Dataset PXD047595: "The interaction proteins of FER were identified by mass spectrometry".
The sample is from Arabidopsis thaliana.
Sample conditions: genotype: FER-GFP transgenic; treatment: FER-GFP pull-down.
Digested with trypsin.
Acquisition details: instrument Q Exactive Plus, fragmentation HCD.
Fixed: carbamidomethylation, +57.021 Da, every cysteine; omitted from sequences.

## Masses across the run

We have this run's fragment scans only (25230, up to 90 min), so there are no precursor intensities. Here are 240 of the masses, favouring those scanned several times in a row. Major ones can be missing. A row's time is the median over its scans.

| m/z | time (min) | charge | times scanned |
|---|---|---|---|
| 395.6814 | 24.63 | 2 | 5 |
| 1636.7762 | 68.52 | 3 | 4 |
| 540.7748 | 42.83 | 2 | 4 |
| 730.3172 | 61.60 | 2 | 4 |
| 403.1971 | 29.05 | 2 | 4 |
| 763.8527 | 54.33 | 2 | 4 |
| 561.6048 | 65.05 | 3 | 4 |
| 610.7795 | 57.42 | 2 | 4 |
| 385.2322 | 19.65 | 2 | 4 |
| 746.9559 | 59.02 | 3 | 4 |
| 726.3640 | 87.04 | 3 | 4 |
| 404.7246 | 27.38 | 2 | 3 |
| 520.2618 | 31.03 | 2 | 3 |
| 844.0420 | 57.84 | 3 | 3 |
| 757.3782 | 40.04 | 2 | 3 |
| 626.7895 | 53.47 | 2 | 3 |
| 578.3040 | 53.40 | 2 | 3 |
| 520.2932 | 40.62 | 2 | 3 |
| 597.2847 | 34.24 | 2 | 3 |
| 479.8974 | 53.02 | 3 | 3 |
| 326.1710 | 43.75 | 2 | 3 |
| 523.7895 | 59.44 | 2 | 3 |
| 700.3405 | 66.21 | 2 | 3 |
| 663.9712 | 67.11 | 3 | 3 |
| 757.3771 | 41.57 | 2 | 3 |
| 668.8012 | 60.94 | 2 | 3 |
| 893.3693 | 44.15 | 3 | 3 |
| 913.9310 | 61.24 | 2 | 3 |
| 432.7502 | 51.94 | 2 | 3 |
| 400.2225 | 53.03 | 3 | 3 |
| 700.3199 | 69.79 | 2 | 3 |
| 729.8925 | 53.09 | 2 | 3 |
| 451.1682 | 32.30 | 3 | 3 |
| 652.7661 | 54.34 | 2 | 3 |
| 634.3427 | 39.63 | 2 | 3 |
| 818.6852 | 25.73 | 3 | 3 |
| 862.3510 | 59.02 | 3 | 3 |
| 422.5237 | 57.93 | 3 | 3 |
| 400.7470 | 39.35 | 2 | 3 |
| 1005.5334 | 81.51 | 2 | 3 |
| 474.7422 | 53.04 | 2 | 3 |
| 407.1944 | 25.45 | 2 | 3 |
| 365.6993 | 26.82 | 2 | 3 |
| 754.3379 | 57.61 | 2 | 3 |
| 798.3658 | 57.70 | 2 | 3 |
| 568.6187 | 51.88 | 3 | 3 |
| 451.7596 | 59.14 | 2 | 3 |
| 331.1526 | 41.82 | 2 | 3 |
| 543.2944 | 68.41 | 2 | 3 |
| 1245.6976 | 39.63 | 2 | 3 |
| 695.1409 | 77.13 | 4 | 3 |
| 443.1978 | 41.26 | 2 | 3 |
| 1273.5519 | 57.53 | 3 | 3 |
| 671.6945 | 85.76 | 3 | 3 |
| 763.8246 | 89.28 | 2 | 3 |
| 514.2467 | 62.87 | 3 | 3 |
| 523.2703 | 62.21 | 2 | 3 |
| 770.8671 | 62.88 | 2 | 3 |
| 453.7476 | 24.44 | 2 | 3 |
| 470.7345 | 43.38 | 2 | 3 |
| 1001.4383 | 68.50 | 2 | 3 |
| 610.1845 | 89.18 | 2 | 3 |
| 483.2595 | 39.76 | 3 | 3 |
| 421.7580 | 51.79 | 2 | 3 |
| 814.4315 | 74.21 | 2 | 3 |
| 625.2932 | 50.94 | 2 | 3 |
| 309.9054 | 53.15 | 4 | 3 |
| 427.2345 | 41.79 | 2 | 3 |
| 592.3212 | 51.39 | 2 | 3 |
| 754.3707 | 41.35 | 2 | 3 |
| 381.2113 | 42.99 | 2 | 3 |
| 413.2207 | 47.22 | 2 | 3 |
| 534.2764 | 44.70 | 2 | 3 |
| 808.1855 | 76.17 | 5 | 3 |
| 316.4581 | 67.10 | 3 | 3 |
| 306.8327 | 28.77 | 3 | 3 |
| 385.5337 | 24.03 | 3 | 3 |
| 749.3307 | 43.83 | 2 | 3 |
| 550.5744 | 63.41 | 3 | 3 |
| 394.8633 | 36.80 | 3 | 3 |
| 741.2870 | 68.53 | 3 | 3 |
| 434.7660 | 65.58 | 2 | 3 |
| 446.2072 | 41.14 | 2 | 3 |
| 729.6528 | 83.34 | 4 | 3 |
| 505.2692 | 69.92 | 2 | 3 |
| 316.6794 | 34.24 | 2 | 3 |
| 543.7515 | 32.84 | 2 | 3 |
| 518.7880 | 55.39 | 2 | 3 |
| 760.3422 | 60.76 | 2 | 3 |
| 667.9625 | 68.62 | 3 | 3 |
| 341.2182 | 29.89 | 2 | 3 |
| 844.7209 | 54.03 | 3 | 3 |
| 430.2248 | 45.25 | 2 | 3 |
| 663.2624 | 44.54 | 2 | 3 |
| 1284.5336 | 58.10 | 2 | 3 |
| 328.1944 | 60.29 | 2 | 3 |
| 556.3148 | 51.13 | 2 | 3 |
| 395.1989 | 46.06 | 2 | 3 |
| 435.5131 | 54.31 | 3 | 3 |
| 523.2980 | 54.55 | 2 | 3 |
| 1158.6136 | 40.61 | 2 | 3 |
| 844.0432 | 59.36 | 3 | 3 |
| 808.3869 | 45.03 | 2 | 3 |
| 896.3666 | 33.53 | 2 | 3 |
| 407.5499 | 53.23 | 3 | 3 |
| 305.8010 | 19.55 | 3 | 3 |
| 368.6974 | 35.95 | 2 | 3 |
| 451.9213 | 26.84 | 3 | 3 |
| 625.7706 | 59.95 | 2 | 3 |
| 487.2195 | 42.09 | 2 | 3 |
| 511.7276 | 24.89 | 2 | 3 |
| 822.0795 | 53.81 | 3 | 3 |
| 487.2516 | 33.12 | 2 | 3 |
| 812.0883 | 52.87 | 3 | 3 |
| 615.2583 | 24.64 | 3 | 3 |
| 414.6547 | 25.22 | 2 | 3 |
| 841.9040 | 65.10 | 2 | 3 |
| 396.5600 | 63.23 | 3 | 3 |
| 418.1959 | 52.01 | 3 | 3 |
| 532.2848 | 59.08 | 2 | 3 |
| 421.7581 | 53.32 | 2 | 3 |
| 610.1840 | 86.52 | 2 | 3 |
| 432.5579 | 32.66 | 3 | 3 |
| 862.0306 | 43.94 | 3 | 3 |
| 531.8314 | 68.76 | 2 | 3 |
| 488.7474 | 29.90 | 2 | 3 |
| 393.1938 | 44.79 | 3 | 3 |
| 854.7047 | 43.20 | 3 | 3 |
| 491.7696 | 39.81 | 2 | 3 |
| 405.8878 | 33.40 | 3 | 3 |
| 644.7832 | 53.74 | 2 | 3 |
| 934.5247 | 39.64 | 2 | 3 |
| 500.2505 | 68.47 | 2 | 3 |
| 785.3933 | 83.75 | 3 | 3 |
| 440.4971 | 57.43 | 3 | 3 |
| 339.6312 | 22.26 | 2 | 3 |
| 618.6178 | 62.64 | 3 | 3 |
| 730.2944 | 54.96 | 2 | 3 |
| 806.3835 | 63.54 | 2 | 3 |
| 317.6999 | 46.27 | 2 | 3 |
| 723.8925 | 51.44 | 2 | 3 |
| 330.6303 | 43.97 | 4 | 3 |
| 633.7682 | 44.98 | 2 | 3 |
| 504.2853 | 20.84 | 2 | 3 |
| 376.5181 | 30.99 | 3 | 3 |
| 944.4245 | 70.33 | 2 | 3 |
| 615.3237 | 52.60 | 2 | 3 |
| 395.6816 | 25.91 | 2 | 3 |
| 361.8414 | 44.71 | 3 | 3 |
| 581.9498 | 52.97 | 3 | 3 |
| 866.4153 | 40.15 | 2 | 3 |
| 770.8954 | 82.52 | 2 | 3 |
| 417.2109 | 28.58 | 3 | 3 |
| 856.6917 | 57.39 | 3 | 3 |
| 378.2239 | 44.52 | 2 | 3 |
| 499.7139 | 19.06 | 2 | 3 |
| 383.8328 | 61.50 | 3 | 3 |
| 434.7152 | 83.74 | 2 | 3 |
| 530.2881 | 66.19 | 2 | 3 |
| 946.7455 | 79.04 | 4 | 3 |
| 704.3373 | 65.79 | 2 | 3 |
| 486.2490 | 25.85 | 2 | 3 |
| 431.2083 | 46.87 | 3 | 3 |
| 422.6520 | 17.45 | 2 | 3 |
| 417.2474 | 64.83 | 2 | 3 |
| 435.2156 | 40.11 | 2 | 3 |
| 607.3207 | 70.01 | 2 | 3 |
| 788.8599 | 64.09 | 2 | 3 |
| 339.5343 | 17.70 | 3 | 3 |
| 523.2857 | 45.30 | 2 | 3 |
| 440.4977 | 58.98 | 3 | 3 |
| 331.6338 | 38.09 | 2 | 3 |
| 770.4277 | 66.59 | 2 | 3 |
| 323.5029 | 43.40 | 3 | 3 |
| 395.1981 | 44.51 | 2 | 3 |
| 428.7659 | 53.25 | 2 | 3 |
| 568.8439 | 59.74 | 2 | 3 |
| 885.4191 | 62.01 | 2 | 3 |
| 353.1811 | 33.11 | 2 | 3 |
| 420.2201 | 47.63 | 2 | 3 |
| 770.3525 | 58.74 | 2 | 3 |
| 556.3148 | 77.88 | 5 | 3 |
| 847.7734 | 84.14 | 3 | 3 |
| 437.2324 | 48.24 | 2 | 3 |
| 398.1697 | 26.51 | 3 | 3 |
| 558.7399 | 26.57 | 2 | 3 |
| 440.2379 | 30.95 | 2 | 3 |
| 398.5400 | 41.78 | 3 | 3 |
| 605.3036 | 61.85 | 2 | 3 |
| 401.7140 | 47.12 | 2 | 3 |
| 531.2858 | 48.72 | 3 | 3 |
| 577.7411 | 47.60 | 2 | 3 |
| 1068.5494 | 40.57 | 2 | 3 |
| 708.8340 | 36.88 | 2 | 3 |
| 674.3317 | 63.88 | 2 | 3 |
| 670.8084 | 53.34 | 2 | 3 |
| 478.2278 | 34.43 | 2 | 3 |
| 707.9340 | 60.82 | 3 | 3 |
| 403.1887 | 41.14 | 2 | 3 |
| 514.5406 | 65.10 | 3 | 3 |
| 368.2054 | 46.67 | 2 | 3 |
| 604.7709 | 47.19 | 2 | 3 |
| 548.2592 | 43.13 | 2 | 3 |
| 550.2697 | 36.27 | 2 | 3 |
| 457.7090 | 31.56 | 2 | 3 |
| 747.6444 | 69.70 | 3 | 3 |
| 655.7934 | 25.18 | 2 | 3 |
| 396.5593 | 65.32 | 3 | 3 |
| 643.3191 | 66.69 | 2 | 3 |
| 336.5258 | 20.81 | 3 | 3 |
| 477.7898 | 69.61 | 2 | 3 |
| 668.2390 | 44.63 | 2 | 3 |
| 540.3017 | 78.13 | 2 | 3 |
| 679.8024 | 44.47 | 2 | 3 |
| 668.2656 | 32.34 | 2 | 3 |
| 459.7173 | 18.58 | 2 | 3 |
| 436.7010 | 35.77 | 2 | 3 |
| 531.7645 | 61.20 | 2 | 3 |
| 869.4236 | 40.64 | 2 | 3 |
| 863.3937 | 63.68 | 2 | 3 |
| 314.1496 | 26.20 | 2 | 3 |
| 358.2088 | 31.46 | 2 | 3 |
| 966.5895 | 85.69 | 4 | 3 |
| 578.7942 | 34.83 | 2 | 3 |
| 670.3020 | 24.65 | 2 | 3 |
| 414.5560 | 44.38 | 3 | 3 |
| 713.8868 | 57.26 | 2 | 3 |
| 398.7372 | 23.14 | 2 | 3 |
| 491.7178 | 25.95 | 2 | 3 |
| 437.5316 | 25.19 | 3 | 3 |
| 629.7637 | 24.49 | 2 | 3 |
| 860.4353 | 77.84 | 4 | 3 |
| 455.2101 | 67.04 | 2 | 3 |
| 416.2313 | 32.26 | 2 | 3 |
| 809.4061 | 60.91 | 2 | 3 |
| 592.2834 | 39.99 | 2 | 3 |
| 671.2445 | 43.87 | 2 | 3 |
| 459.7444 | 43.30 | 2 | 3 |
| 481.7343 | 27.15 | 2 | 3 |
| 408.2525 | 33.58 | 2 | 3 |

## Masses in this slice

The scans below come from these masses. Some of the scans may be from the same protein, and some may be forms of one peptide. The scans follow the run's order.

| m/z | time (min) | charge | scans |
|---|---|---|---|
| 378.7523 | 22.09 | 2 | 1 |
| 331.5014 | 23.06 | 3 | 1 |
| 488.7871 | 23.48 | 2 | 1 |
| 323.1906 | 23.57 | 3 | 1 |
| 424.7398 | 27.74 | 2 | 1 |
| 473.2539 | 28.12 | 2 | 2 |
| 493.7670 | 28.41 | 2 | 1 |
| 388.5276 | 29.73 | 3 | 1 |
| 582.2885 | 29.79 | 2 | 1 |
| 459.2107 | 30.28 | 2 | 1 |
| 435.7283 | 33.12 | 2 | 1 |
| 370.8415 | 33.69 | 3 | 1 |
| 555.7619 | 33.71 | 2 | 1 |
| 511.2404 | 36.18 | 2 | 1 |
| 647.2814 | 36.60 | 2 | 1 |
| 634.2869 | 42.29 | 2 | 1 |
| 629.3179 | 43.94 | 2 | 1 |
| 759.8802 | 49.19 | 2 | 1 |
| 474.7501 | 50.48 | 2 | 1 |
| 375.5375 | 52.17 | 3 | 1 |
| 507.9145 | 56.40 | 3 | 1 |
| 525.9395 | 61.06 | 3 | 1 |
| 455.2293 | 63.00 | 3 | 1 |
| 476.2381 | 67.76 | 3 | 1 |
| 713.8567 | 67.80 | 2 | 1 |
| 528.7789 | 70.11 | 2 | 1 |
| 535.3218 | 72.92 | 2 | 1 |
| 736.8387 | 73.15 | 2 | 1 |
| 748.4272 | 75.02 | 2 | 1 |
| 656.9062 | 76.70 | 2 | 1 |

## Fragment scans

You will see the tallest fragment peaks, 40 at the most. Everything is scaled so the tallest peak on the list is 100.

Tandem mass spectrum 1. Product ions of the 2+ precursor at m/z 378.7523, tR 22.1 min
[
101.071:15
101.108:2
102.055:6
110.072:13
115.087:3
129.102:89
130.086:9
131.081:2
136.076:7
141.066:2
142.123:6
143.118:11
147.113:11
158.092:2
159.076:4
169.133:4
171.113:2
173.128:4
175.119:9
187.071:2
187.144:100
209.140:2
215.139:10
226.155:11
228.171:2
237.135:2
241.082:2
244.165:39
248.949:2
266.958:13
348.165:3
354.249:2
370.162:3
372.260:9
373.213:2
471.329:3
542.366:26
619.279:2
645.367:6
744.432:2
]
Match: TIAVKPK [99%]
Interpreted peaks: 147.113 = y1 | 244.165 = y2 | 372.260 = y3 | 471.329 = y4 | 542.366 = y5 | 215.139 = b2 | 129.102 = y1-H2O | 130.086 = y1-NH3 | 226.155 = y2-H2O | 354.249 = y3-H2O | 187.144 = a2 | 143.118 = int. AV-CO | 171.113 = int. AV | 228.171 = int. VK | 101.108 = immonium K

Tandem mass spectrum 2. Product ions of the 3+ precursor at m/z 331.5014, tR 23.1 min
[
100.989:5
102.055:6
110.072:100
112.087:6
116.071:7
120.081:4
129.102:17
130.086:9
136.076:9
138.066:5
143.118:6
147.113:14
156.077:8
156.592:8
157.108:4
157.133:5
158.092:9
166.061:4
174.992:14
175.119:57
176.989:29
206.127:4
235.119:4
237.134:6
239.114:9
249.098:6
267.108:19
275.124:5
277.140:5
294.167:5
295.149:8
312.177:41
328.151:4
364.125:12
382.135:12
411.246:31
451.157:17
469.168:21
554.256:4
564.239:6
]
Match: HEDSLVHR [99%]
Interpreted peaks: 175.119 = y1 | 312.177 = y2 | 156.592 = y2++ | 411.246 = y3 | 206.127 = y3++ | 267.108 = b2 | 382.135 = b3 | 469.168 = b4 | 157.108 = y1-H2O | 158.092 = y1-NH3 | 294.167 = y2-H2O | 295.149 = y2-NH3 | 249.098 = b2-H2O | 364.125 = b3-H2O | 451.157 = b4-H2O | 564.239 = b5-H2O | 239.114 = a2 | 237.134 = int. VH | 102.055 = immonium E | 110.072 = immonium H | 112.087 = immonium R-NH3

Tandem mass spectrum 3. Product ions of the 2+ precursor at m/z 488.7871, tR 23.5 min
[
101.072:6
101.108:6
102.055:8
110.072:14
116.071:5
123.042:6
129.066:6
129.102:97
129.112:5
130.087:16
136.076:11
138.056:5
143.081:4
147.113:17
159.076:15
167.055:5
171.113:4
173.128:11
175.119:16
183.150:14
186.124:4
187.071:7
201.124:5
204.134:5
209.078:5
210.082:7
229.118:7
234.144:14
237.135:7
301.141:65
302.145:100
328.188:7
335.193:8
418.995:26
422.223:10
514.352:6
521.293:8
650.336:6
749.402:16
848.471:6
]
Match: KVVEVSTSK [99%]
Interpreted peaks: 147.113 = y1 | 234.144 = y2 | 335.193 = y3 | 422.223 = y4 | 521.293 = y5 | 650.336 = y6 | 749.402 = y7 | 848.471 = y8 | 129.102 = y1-H2O | 130.087 = y1-NH3 | 101.108 = a1 | 102.055 = immonium E

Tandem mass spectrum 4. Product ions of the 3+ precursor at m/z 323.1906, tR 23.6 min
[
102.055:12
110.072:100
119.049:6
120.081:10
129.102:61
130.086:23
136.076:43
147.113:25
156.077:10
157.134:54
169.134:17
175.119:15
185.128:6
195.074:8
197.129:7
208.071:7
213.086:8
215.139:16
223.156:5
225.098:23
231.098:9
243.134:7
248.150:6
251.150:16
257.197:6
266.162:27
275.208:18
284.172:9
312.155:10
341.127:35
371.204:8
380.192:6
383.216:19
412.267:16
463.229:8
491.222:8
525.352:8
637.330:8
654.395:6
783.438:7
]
Match: ALEELHKK [99%]
Interpreted peaks: 147.113 = y1 | 275.208 = y2 | 412.267 = y3 | 525.352 = y4 | 654.395 = y5 | 783.438 = y6 | 185.128 = b2 | 129.102 = y1-H2O | 130.086 = y1-NH3 | 257.197 = y2-H2O | 383.216 = y6-H2O++ | 157.134 = a2 | 215.139 = int. LE-CO | 223.156 = int. LH-CO | 243.134 = int. LE | 251.150 = int. LH | 266.162 = int. HK | 380.192 = int. ELH | 102.055 = immonium E | 110.072 = immonium H

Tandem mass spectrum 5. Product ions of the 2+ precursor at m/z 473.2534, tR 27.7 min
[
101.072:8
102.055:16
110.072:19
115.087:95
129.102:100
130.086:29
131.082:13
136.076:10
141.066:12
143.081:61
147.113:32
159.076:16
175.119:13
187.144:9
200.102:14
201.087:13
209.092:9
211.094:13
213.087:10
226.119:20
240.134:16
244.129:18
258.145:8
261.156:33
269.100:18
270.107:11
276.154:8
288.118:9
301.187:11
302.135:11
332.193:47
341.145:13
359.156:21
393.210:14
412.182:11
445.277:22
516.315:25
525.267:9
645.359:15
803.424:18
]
Match: AAGTEAIANK [99%]
Interpreted peaks: 147.113 = y1 | 261.156 = y2 | 332.193 = y3 | 445.277 = y4 | 516.315 = y5 | 645.359 = y6 | 803.424 = y8 | 143.081 = b2 | 200.102 = b3 | 129.102 = y1-H2O | 130.086 = y1-NH3 | 244.129 = y2-NH3 | 393.210 = y8-H2O++ | 412.182 = b5-H2O | 115.087 = a2 | 131.082 = int. GT-CO | 141.066 = int. GT-H2O | 159.076 = int. GT | 201.087 = int. EA | 270.107 = int. GTE-H2O | 288.118 = int. GTE | 302.135 = int. TEA | 359.156 = int. AGTE | 102.055 = immonium E

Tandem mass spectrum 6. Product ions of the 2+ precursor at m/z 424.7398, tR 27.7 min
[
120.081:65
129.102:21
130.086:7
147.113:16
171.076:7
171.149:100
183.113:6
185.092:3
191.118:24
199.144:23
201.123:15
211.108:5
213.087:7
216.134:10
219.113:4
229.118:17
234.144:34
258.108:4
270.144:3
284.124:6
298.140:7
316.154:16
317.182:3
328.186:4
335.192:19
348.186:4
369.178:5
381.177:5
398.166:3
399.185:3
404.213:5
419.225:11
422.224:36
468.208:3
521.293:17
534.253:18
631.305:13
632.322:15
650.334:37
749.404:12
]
Relative to scan 3, this peptide measures about 128.09 Da lighter. Shared peaks include scan 3's y1, y2, y3, y4, y5, y6 and y7.
Match: VVEVSTSK [99%]
Interpreted peaks: 147.113 = y1 | 234.144 = y2 | 335.192 = y3 | 422.224 = y4 | 521.293 = y5 | 650.334 = y6 | 749.404 = y7 | 199.144 = b2 | 328.186 = b3 | 129.102 = y1-H2O | 130.086 = y1-NH3 | 216.134 = y2-H2O | 317.182 = y3-H2O | 404.213 = y4-H2O | 632.322 = y6-H2O | 171.149 = a2 | 201.123 = int. VE-CO | 211.108 = int. VE-H2O | 229.118 = int. VE

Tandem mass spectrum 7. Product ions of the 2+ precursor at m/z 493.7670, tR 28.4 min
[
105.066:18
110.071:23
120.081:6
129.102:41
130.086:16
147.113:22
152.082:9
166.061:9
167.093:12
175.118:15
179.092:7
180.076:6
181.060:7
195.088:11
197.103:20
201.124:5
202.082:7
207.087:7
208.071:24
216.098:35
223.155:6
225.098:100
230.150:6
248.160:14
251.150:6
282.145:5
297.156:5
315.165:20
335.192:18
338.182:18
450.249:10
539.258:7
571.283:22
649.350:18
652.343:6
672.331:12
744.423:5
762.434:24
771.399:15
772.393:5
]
Match: SHLSNLSTK [99%]
Interpreted peaks: 147.113 = y1 | 248.160 = y2 | 335.192 = y3 | 649.350 = y6 | 762.434 = y7 | 450.249 = y8++ | 225.098 = b2 | 338.182 = b3 | 539.258 = b5 | 652.343 = b6 | 129.102 = y1-H2O | 130.086 = y1-NH3 | 230.150 = y2-H2O | 744.423 = y7-H2O | 207.087 = b2-H2O | 197.103 = a2 | 201.124 = int. LS | 202.082 = int. SN | 223.155 = int. HL-CO | 251.150 = int. HL | 297.156 = int. LSN-H2O | 315.165 = int. LSN | 110.071 = immonium H

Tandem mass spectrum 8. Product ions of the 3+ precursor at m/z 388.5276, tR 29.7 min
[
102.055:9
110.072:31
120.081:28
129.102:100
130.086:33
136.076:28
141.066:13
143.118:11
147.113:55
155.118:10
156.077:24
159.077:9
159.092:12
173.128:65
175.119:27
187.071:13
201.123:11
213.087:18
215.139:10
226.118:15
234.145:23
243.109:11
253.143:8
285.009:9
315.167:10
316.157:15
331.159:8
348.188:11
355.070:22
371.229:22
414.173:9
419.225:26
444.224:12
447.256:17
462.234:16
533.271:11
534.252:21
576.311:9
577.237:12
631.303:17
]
Match: ADKFAPDANSK [99%]
Interpreted peaks: 147.113 = y1 | 234.145 = y2 | 348.188 = y3 | 419.225 = y4 | 534.252 = y5 | 631.303 = y6 | 316.157 = y6++ | 187.071 = b2 | 315.167 = b3 | 462.234 = b4 | 533.271 = b5 | 129.102 = y1-H2O | 130.086 = y1-NH3 | 331.159 = y3-NH3 | 444.224 = b4-H2O | 159.077 = a2 | 120.081 = immonium F

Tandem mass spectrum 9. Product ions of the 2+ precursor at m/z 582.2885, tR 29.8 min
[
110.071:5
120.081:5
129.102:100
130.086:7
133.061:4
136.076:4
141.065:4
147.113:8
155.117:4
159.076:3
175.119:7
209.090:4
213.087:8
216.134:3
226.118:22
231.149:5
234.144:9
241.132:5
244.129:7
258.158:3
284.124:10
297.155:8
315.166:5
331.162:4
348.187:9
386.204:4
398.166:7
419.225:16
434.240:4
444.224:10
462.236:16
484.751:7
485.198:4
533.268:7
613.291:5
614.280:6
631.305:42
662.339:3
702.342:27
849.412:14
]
The same neutral mass as scan 8, in a different charge state and at about the same time. Recurring here: that scan's b3, b4, b5, y1, y2, y3, y4 and y6.
Match: ADKFAPDANSK [99%]
Interpreted peaks: 147.113 = y1 | 234.144 = y2 | 348.187 = y3 | 419.225 = y4 | 631.305 = y6 | 702.342 = y7 | 849.412 = y8 | 315.166 = b3 | 462.236 = b4 | 533.268 = b5 | 129.102 = y1-H2O | 130.086 = y1-NH3 | 216.134 = y2-H2O | 331.162 = y3-NH3 | 614.280 = y6-NH3 | 297.155 = b3-H2O | 444.224 = b4-H2O | 159.076 = a2 | 434.240 = a4 | 213.087 = int. PD | 244.129 = int. DK | 284.124 = int. APD | 398.166 = int. PDAN | 485.198 = int. PDANS | 120.081 = immonium F

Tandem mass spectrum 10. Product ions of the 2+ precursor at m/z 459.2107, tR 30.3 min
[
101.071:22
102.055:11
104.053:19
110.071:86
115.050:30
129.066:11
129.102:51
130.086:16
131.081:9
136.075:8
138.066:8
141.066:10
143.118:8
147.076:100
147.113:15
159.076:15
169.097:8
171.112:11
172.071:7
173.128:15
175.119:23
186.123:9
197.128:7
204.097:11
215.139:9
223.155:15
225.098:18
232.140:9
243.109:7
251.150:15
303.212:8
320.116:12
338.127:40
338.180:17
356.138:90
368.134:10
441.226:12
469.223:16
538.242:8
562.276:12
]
Match: MSHISTGGGA [70%]
Interpreted peaks: 147.076 = y2 | 204.097 = y3 | 356.138 = b3 | 469.223 = b4 | 129.066 = y2-H2O | 243.109 = y4-H2O | 338.127 = b3-H2O | 538.242 = b5-H2O | 441.226 = a4 | 115.050 = int. GG | 131.081 = int. TG-CO | 141.066 = int. TG-H2O | 159.076 = int. TG | 172.071 = int. GGG | 223.155 = int. HI-CO | 225.098 = int. SH | 251.150 = int. HI | 338.180 = int. SHI | 104.053 = immonium M | 110.071 = immonium H

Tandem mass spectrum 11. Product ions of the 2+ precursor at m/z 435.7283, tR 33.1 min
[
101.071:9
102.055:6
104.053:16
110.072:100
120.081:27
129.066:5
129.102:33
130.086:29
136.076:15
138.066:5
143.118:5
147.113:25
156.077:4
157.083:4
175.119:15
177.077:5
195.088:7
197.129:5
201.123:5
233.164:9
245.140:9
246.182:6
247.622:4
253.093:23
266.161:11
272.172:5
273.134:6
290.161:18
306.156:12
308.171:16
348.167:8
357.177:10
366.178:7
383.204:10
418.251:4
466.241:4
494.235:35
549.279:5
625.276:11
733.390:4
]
Match: HDLQMVK [99%]
Interpreted peaks: 147.113 = y1 | 246.182 = y2 | 733.390 = y6 | 253.093 = b2 | 366.178 = b3 | 494.235 = b4 | 247.622 = b4++ | 625.276 = b5 | 129.102 = y1-H2O | 130.086 = y1-NH3 | 348.167 = b3-H2O | 466.241 = a4 | 357.177 = int. DLQ | 101.071 = immonium Q | 104.053 = immonium M | 110.072 = immonium H

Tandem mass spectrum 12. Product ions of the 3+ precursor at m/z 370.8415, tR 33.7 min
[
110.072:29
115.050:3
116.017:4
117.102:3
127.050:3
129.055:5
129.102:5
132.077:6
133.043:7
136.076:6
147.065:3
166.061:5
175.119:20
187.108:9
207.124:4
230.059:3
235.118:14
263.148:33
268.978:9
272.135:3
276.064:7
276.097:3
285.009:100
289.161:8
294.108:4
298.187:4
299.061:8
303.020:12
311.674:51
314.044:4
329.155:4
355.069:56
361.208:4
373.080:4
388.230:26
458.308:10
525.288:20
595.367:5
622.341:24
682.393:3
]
Match: NCDVPHVNR [99%]
Interpreted peaks: 175.119 = y1 | 289.161 = y2 | 388.230 = y3 | 525.288 = y4 | 263.148 = y4++ | 622.341 = y5 | 311.674 = y5++ | 361.208 = y6++ | 272.135 = y2-NH3 | 373.080 = b3-NH3 | 207.124 = int. PH-CO | 235.118 = int. PH | 276.064 = int. CD | 110.072 = immonium H | 133.043 = immonium C(cam)

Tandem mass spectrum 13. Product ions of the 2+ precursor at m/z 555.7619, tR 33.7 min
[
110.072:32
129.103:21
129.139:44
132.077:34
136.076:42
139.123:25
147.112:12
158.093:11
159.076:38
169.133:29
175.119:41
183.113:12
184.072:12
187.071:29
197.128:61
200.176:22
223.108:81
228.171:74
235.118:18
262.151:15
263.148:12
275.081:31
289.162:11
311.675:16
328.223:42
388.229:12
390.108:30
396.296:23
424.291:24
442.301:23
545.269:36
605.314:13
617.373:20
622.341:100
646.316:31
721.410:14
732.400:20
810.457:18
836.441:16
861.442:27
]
The same neutral mass as scan 12, in a different charge state and at about the same time. Recurring here: that scan's y1, y2, y3, y4++, y5 and y5++.
Match: NCDVPHVNR [90%]
Interpreted peaks: 175.119 = y1 | 289.162 = y2 | 388.229 = y3 | 263.148 = y4++ | 622.341 = y5 | 311.675 = y5++ | 721.410 = y6 | 836.441 = y7 | 275.081 = b2 | 390.108 = b3 | 158.093 = y1-NH3 | 605.314 = y5-NH3 | 110.072 = immonium H

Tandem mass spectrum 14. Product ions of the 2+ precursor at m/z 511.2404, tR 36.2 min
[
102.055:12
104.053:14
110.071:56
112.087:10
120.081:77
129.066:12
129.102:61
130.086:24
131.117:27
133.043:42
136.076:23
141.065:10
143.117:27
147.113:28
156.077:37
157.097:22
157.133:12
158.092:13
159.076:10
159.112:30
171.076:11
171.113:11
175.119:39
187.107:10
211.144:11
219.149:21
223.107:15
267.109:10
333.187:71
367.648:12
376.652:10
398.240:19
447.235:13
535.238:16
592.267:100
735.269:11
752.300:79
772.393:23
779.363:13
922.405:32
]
Match: VGLCGSDTGR [99%]
Interpreted peaks: 175.119 = y1 | 333.187 = y3 | 592.267 = y6 | 752.300 = y7 | 376.652 = y7++ | 922.405 = y9 | 157.097 = b2 | 158.092 = y1-NH3 | 735.269 = y7-NH3 | 367.648 = y7-H2O++ | 129.102 = a2 | 141.065 = int. TG-H2O | 143.117 = int. GL-CO | 159.076 = int. TG | 171.113 = int. GL | 112.087 = immonium R-NH3 | 133.043 = immonium C(cam)

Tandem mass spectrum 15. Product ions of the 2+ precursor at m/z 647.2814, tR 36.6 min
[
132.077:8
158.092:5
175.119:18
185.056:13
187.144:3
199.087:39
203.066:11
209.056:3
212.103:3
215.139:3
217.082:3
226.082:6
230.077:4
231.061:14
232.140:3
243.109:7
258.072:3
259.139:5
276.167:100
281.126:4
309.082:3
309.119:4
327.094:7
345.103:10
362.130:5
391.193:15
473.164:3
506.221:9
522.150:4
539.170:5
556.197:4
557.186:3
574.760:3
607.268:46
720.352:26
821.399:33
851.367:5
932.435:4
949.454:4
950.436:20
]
Match: DDNQTITDDTR [99%]
Interpreted peaks: 175.119 = y1 | 276.167 = y2 | 391.193 = y3 | 506.221 = y4 | 607.268 = y5 | 720.352 = y6 | 821.399 = y7 | 949.454 = y8 | 231.061 = b2 | 345.103 = b3 | 473.164 = b4 | 158.092 = y1-NH3 | 259.139 = y2-NH3 | 932.435 = y8-NH3 | 327.094 = b3-H2O | 556.197 = b5-H2O | 557.186 = b5-NH3 | 203.066 = a2 | 187.144 = int. TI-CO | 215.139 = int. TI | 217.082 = int. TD | 230.077 = int. DN | 243.109 = int. NQ

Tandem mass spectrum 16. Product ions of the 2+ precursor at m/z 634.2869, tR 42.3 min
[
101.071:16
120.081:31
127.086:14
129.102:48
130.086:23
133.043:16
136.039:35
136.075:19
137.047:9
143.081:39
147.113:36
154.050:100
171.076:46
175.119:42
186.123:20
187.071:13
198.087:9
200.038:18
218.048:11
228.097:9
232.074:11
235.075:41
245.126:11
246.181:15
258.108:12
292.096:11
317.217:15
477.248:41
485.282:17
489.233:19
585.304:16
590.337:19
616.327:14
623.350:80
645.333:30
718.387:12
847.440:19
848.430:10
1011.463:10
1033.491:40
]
Match: SM(+15.99)GEEQICAVK [99%]
Interpreted peaks: 147.113 = y1 | 246.181 = y2 | 317.217 = y3 | 477.248 = y4 | 590.337 = y5 | 718.387 = y6 | 847.440 = y7 | 1033.491 = y9 | 235.075 = b2 | 292.096 = b3 | 129.102 = y1-H2O | 130.086 = y1-NH3 | 171.076 = b2-CH4SO | 228.097 = b3-CH4SO | 101.071 = immonium Q | 133.043 = immonium C(cam)

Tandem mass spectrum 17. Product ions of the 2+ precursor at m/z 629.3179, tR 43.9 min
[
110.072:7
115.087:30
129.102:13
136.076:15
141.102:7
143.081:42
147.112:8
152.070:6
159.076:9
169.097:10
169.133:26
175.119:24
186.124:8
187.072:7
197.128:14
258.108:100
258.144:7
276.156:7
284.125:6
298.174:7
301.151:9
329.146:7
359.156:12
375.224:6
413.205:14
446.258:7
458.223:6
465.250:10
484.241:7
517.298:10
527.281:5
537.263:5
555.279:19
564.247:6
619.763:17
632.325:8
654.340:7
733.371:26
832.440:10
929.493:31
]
Match: AADAPVTDAAVEK [99%]
Interpreted peaks: 147.112 = y1 | 276.156 = y2 | 375.224 = y3 | 446.258 = y4 | 517.298 = y5 | 632.325 = y6 | 733.371 = y7 | 832.440 = y8 | 929.493 = y9 | 465.250 = y9++ | 143.081 = b2 | 258.108 = b3 | 329.146 = b4 | 129.102 = y1-H2O | 258.144 = y2-H2O | 115.087 = a2 | 301.151 = a4 | 141.102 = int. AP-CO | 159.076 = int. AD-CO | 169.097 = int. AP | 169.133 = int. PV-CO | 187.072 = int. AD | 197.128 = int. PV | 284.125 = int. DAP | 298.174 = int. PVT | 359.156 = int. TDAA | 413.205 = int. PVTD | 484.241 = int. PVTDA | 555.279 = int. PVTDAA

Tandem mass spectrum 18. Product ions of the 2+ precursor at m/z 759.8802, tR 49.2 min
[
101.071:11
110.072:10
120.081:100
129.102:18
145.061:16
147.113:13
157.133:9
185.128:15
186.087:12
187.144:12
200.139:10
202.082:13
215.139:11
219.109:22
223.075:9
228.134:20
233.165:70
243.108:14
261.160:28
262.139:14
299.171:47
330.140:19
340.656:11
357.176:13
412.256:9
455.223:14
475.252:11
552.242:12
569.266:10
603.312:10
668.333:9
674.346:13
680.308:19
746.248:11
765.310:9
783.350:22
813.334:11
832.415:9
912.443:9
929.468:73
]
Match: FLSGGQPGTAQNVDK [99%]
Interpreted peaks: 147.113 = y1 | 262.139 = y2 | 475.252 = y4 | 603.312 = y5 | 674.346 = y6 | 832.415 = y8 | 929.468 = y9 | 261.160 = b2 | 129.102 = y1-H2O | 912.443 = y9-NH3 | 233.165 = a2 | 145.061 = int. SG | 186.087 = int. GQ | 202.082 = int. SGG | 243.108 = int. QN | 330.140 = int. SGGQ | 455.223 = int. PGTAQ | 569.266 = int. PGTAQN | 101.071 = immonium Q | 120.081 = immonium F

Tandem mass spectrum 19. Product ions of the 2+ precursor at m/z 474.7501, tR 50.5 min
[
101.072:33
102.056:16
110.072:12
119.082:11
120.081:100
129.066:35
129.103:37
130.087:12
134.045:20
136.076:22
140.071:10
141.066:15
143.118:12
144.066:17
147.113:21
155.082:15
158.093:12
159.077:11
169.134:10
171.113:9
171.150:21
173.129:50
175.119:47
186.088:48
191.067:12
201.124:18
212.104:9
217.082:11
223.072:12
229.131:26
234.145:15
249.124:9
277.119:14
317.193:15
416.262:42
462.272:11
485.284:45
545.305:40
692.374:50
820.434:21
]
Match: GAGAFEVAAR [99%]
Interpreted peaks: 175.119 = y1 | 317.193 = y3 | 416.262 = y4 | 545.305 = y5 | 692.374 = y6 | 820.434 = y8 | 129.066 = b2 | 186.088 = b3 | 229.131 = y2-NH3 | 101.072 = a2 | 158.093 = a3 | 143.118 = int. VA-CO | 171.113 = int. VA | 249.124 = int. FE-CO | 277.119 = int. FE | 102.056 = immonium E | 120.081 = immonium F

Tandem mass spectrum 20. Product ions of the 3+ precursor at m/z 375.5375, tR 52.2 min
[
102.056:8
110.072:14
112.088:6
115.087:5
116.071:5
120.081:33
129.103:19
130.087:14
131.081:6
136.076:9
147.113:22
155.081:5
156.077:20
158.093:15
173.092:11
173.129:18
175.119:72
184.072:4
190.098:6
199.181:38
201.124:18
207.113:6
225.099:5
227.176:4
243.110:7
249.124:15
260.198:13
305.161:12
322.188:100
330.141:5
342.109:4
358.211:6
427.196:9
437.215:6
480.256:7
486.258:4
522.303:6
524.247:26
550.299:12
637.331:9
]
Match: KLEDIVPSSH [90%]
Interpreted peaks: 156.077 = y1 | 243.110 = y2 | 330.141 = y3 | 427.196 = y4 | 486.258 = b4 | 225.099 = y2-H2O | 102.056 = immonium E | 110.072 = immonium H

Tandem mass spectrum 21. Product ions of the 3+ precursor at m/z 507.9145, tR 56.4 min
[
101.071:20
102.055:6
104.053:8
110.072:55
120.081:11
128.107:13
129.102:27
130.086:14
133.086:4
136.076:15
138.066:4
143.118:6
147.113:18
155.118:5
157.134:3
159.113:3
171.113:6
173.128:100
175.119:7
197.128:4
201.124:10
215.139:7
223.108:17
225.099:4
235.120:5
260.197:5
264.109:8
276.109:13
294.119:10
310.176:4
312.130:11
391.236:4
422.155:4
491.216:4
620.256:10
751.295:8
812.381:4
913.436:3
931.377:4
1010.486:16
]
Match: TVSSHPTYEEMIK [99%]
Interpreted peaks: 147.113 = y1 | 260.197 = y2 | 391.236 = y3 | 812.381 = y6 | 913.436 = y7 | 1010.486 = y8 | 201.124 = b2 | 129.102 = y1-H2O | 130.086 = y1-NH3 | 173.128 = a2 | 225.099 = int. SH | 235.120 = int. HP | 294.119 = int. SSH-H2O | 312.130 = int. SSH | 422.155 = int. YEE | 491.216 = int. PTYE | 620.256 = int. PTYEE | 751.295 = int. PTYEEM | 102.055 = immonium E | 104.053 = immonium M | 110.072 = immonium H | 136.076 = immonium Y

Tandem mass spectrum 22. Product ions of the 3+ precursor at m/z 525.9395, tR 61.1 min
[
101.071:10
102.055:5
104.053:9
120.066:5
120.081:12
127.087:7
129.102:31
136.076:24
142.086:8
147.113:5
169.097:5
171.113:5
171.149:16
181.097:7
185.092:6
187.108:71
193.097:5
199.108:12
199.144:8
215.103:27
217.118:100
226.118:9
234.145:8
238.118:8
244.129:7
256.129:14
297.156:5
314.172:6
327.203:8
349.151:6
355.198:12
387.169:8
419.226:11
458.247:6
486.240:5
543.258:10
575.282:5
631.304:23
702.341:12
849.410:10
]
Compared with scan 9, this peptide measures about 412.23 Da heavier. The peaks in common include scan 9's y1, y2, y4, y6, y7 and y8.
Match: DVVVADKFAPDANSK [99%]
Interpreted peaks: 147.113 = y1 | 234.145 = y2 | 419.226 = y4 | 631.304 = y6 | 702.341 = y7 | 849.410 = y8 | 215.103 = b2 | 314.172 = b3 | 129.102 = y1-H2O | 217.118 = y2-NH3 | 355.198 = b7-H2O++ | 187.108 = a2 | 169.097 = int. AP | 171.113 = int. VA | 171.149 = int. VV-CO | 199.144 = int. VV | 244.129 = int. DK | 120.081 = immonium F

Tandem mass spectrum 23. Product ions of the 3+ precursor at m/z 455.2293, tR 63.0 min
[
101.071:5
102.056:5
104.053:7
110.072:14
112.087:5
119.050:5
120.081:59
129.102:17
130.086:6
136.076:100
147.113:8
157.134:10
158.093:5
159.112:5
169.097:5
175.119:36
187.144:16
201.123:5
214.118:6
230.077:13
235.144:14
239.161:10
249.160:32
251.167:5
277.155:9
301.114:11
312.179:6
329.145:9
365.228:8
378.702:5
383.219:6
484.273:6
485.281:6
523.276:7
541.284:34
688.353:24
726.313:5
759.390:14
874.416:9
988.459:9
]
Match: LYVNDAFGTAHR [99%]
Interpreted peaks: 175.119 = y1 | 312.179 = y2 | 383.219 = y3 | 541.284 = y5 | 688.353 = y6 | 759.390 = y7 | 874.416 = y8 | 988.459 = y9 | 277.155 = b2 | 158.093 = y1-NH3 | 523.276 = y5-H2O | 249.160 = a2 | 214.118 = int. VN | 230.077 = int. ND | 301.114 = int. NDA | 329.145 = int. VND | 110.072 = immonium H | 112.087 = immonium R-NH3 | 120.081 = immonium F | 136.076 = immonium Y

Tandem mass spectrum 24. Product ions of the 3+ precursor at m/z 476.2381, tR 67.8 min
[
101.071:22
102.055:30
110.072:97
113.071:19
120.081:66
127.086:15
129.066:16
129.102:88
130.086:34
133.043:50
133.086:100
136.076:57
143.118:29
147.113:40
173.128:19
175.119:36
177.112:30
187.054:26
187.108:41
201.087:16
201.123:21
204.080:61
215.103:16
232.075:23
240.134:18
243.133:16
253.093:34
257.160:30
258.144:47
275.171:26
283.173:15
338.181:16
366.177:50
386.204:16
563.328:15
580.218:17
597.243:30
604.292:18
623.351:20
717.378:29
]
Match: CAIDHILEAEQK [99%]
Interpreted peaks: 147.113 = y1 | 275.171 = y2 | 604.292 = y5 | 717.378 = y6 | 232.075 = b2 | 597.243 = b5 | 129.102 = y1-H2O | 130.086 = y1-NH3 | 257.160 = y2-H2O | 258.144 = y2-NH3 | 386.204 = y3-H2O | 133.043 = a1 | 204.080 = a2 | 366.177 = int. IDH | 101.071 = immonium Q | 102.055 = immonium E | 110.072 = immonium H

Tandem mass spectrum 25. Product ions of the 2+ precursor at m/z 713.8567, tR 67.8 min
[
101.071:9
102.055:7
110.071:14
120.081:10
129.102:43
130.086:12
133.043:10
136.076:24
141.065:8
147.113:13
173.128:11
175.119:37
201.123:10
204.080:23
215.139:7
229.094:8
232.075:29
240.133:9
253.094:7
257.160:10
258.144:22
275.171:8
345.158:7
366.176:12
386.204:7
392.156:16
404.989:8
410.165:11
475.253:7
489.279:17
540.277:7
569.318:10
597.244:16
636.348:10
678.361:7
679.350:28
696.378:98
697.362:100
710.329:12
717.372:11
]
Same neutral mass as scan 24, in a different charge state and at about the same time. The peaks in common include scan 24's b2, b5, y1, y2 and y6.
Match: CAIDHILEAEQK [99%]
Interpreted peaks: 147.113 = y1 | 275.171 = y2 | 475.253 = y4 | 717.372 = y6 | 232.075 = b2 | 345.158 = b3 | 597.244 = b5 | 710.329 = b6 | 129.102 = y1-H2O | 130.086 = y1-NH3 | 257.160 = y2-H2O | 258.144 = y2-NH3 | 386.204 = y3-H2O | 133.043 = a1 | 204.080 = a2 | 366.176 = int. IDH | 101.071 = immonium Q | 102.055 = immonium E | 110.071 = immonium H

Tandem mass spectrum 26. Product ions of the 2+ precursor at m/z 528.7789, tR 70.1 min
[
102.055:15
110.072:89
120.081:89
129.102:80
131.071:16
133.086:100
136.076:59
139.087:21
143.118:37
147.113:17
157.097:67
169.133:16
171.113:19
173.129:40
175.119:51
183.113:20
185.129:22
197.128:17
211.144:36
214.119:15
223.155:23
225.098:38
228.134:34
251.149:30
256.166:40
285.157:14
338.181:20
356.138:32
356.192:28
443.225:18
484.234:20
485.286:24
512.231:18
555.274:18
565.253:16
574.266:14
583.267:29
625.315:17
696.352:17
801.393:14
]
Match: VGVAGVMSHIS [99%]
Interpreted peaks: 356.192 = y3 | 443.225 = y4 | 574.266 = y5 | 801.393 = y8 | 157.097 = b2 | 256.166 = b3 | 338.181 = y3-H2O | 139.087 = b2-H2O | 129.102 = a2 | 228.134 = int. GVA | 285.157 = int. GVAG | 356.138 = int. MSH | 110.072 = immonium H

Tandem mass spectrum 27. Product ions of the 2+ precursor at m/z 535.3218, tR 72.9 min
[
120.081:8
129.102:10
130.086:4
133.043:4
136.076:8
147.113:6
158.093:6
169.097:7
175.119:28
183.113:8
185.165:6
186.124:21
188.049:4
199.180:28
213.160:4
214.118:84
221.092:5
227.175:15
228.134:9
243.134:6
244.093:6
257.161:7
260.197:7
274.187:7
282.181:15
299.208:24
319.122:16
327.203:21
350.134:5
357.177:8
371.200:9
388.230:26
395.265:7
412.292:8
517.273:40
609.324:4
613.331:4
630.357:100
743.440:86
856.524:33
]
Match: GGVLLLENVR [99%]
Interpreted peaks: 175.119 = y1 | 274.187 = y2 | 388.230 = y3 | 517.273 = y4 | 630.357 = y5 | 743.440 = y6 | 856.524 = y7 | 214.118 = b3 | 327.203 = b4 | 158.093 = y1-NH3 | 257.161 = y2-NH3 | 371.200 = y3-NH3 | 613.331 = y5-NH3 | 186.124 = a3 | 299.208 = a4 | 185.165 = int. VL-CO | 199.180 = int. LL-CO | 213.160 = int. VL | 227.175 = int. LL | 243.134 = int. LE | 244.093 = int. EN | 357.177 = int. LEN

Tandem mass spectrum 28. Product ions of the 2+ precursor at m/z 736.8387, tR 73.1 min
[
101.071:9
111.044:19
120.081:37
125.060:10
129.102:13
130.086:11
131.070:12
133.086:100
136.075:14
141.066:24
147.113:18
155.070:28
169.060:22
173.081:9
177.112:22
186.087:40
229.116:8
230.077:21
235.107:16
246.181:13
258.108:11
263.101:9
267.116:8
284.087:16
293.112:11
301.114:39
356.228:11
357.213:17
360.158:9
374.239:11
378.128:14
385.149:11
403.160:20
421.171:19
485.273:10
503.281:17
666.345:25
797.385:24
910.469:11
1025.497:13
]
Match: ANDFDLMYEQVK [99%]
Interpreted peaks: 147.113 = y1 | 246.181 = y2 | 374.239 = y3 | 503.281 = y4 | 666.345 = y5 | 797.385 = y6 | 910.469 = y7 | 1025.497 = y8 | 186.087 = b2 | 301.114 = b3 | 129.102 = y1-H2O | 130.086 = y1-NH3 | 356.228 = y3-H2O | 357.213 = y3-NH3 | 485.273 = y4-H2O | 169.060 = b2-NH3 | 284.087 = b3-NH3 | 229.116 = int. DL | 230.077 = int. ND | 235.107 = int. DF-CO | 258.108 = int. EQ | 263.101 = int. DF | 293.112 = int. YE | 360.158 = int. DLM | 378.128 = int. DFD | 403.160 = int. YEQ-H2O | 421.171 = int. YEQ | 101.071 = immonium Q | 120.081 = immonium F | 136.075 = immonium Y

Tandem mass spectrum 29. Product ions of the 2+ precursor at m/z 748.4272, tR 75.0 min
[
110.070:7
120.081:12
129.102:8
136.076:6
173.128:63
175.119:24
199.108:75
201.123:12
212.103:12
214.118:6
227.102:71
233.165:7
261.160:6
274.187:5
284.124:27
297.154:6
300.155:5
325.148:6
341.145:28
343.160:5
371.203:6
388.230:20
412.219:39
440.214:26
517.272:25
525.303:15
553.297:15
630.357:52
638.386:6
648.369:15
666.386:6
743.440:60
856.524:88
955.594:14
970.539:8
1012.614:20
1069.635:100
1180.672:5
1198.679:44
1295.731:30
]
Compared with scan 27, this peptide measures about 426.21 Da heavier. Shared peaks include scan 27's y1, y2, y3, y4, y5, y6 and y7.
Match: SLPEGGVLLLENVR [99%]
Interpreted peaks: 175.119 = y1 | 274.187 = y2 | 388.230 = y3 | 517.272 = y4 | 630.357 = y5 | 743.440 = y6 | 856.524 = y7 | 955.594 = y8 | 1012.614 = y9 | 1069.635 = y10 | 1198.679 = y11 | 1295.731 = y12 | 648.369 = y12++ | 201.123 = b2 | 371.203 = y3-NH3 | 1180.672 = y11-H2O | 173.128 = a2 | 199.108 = int. PE-CO | 214.118 = int. NV | 227.102 = int. PE | 284.124 = int. PEG | 325.148 = int. ENV-H2O | 341.145 = int. PEGG | 343.160 = int. ENV | 440.214 = int. PEGGV | 553.297 = int. PEGGVL

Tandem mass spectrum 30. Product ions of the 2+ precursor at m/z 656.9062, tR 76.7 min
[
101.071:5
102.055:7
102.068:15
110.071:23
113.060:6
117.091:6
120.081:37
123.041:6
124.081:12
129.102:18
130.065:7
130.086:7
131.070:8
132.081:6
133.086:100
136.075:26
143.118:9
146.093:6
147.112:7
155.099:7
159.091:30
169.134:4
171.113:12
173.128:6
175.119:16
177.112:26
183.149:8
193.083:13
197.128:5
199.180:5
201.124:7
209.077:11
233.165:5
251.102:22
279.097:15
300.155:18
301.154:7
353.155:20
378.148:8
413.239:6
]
Match: not identified

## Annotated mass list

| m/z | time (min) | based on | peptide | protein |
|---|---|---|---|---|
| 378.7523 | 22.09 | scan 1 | TIAVKPK | At1g06760 |
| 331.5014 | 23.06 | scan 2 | HEDSLVHR | NAA15 |
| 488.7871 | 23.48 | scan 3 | KVVEVSTSK | ELF5A-2 (or a close relative) |
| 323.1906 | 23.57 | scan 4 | ALEELHKK | NAA15 |
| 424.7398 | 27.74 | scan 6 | VVEVSTSK | ELF5A-2 (or a close relative) |
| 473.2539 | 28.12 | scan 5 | AAGTEAIANK | PGK1 |
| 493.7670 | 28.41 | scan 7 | SHLSNLSTK | At1g32060 |
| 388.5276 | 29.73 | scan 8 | ADKFAPDANSK | PGK1 (or a close relative) |
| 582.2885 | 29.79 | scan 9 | ADKFAPDANSK | PGK1 (or a close relative) |
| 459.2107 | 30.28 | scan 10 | MSHISTGGGA (uncertain) | PGK1 (or a close relative), if the peptide is right |
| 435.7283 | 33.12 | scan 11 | HDLQMVK | PHB2 |
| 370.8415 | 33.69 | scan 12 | NCDVPHVNR | ELF5A-2 (or a close relative) |
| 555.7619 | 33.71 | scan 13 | NCDVPHVNR | ELF5A-2 (or a close relative) |
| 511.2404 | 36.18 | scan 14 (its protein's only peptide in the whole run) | VGLCGSDTGR | PPC3-1.2 (rests on one peptide) |
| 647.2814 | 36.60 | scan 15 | DDNQTITDDTR | PGK1 |
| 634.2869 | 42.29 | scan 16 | SM(+15.99)GEEQICAVK | ELF5A-2 |
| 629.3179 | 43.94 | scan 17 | AADAPVTDAAVEK | At1g06760 |
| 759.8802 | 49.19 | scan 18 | FLSGGQPGTAQNVDK | PEX11D |
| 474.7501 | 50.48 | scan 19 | GAGAFEVAAR | CCT6A (or a close relative) |
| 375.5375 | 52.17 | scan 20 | KLEDIVPSSH | ELF5A-2 (or a close relative) |
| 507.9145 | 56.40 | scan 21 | TVSSHPTYEEMIK | At1g06760 |
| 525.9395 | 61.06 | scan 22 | DVVVADKFAPDANSK | PGK1 |
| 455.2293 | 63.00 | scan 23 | LYVNDAFGTAHR | PGK1 (or a close relative) |
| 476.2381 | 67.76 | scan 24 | CAIDHILEAEQK | CYP73A5 |
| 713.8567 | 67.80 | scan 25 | CAIDHILEAEQK | CYP73A5 |
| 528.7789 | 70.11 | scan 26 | VGVAGVMSHIS | PGK1 (or a close relative) |
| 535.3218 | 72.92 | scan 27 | GGVLLLENVR | PGK1 (or a close relative) |
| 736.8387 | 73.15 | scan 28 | ANDFDLMYEQVK | At1g32060 |
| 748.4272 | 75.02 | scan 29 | SLPEGGVLLLENVR | PGK1 (or a close relative) |
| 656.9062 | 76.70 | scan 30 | unassigned | - |

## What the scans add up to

- Scans 1, 17 and 21: 3 peptides of Histone H1.1 (At1g06760, P26568). These scans cover residues 17-29, 58-70 and 173-179 of its 274 residues.
- Scans 2 and 4: 2 peptides of N-terminal acetyltransferase A complex auxiliary subunit NAA15 (NAA15, Q8VZM1). These scans cover residues 208-215 and 759-766 of its 897 residues.
- Scans 3, 6, 12, 13, 16 and 20: 5 peptides of Eukaryotic translation initiation factor 5A-2 (ELF5A-2, Q93VP3). These scans cover residues 40-48, 69-87 and 143-153 of its 159 residues. 4 of the peptides could also come from a close relative.
- Scans 5, 8, 9, 15, 22, 23, 26, 27 and 29: 8 peptides of Phosphoglycerate kinase 1, chloroplastic (PGK1, Q9LD57). These scans cover residues 106-116, 184-197, 219-230, 345-359, 408-417 and 442-452 of its 481 residues. 5 of the peptides could also come from a close relative. Scan 10 may belong here too.
- Scans 7 and 28: 2 peptides of Phosphoribulokinase, chloroplastic (At1g32060, P25697). These scans cover residues 124-135 and 334-342 of its 395 residues.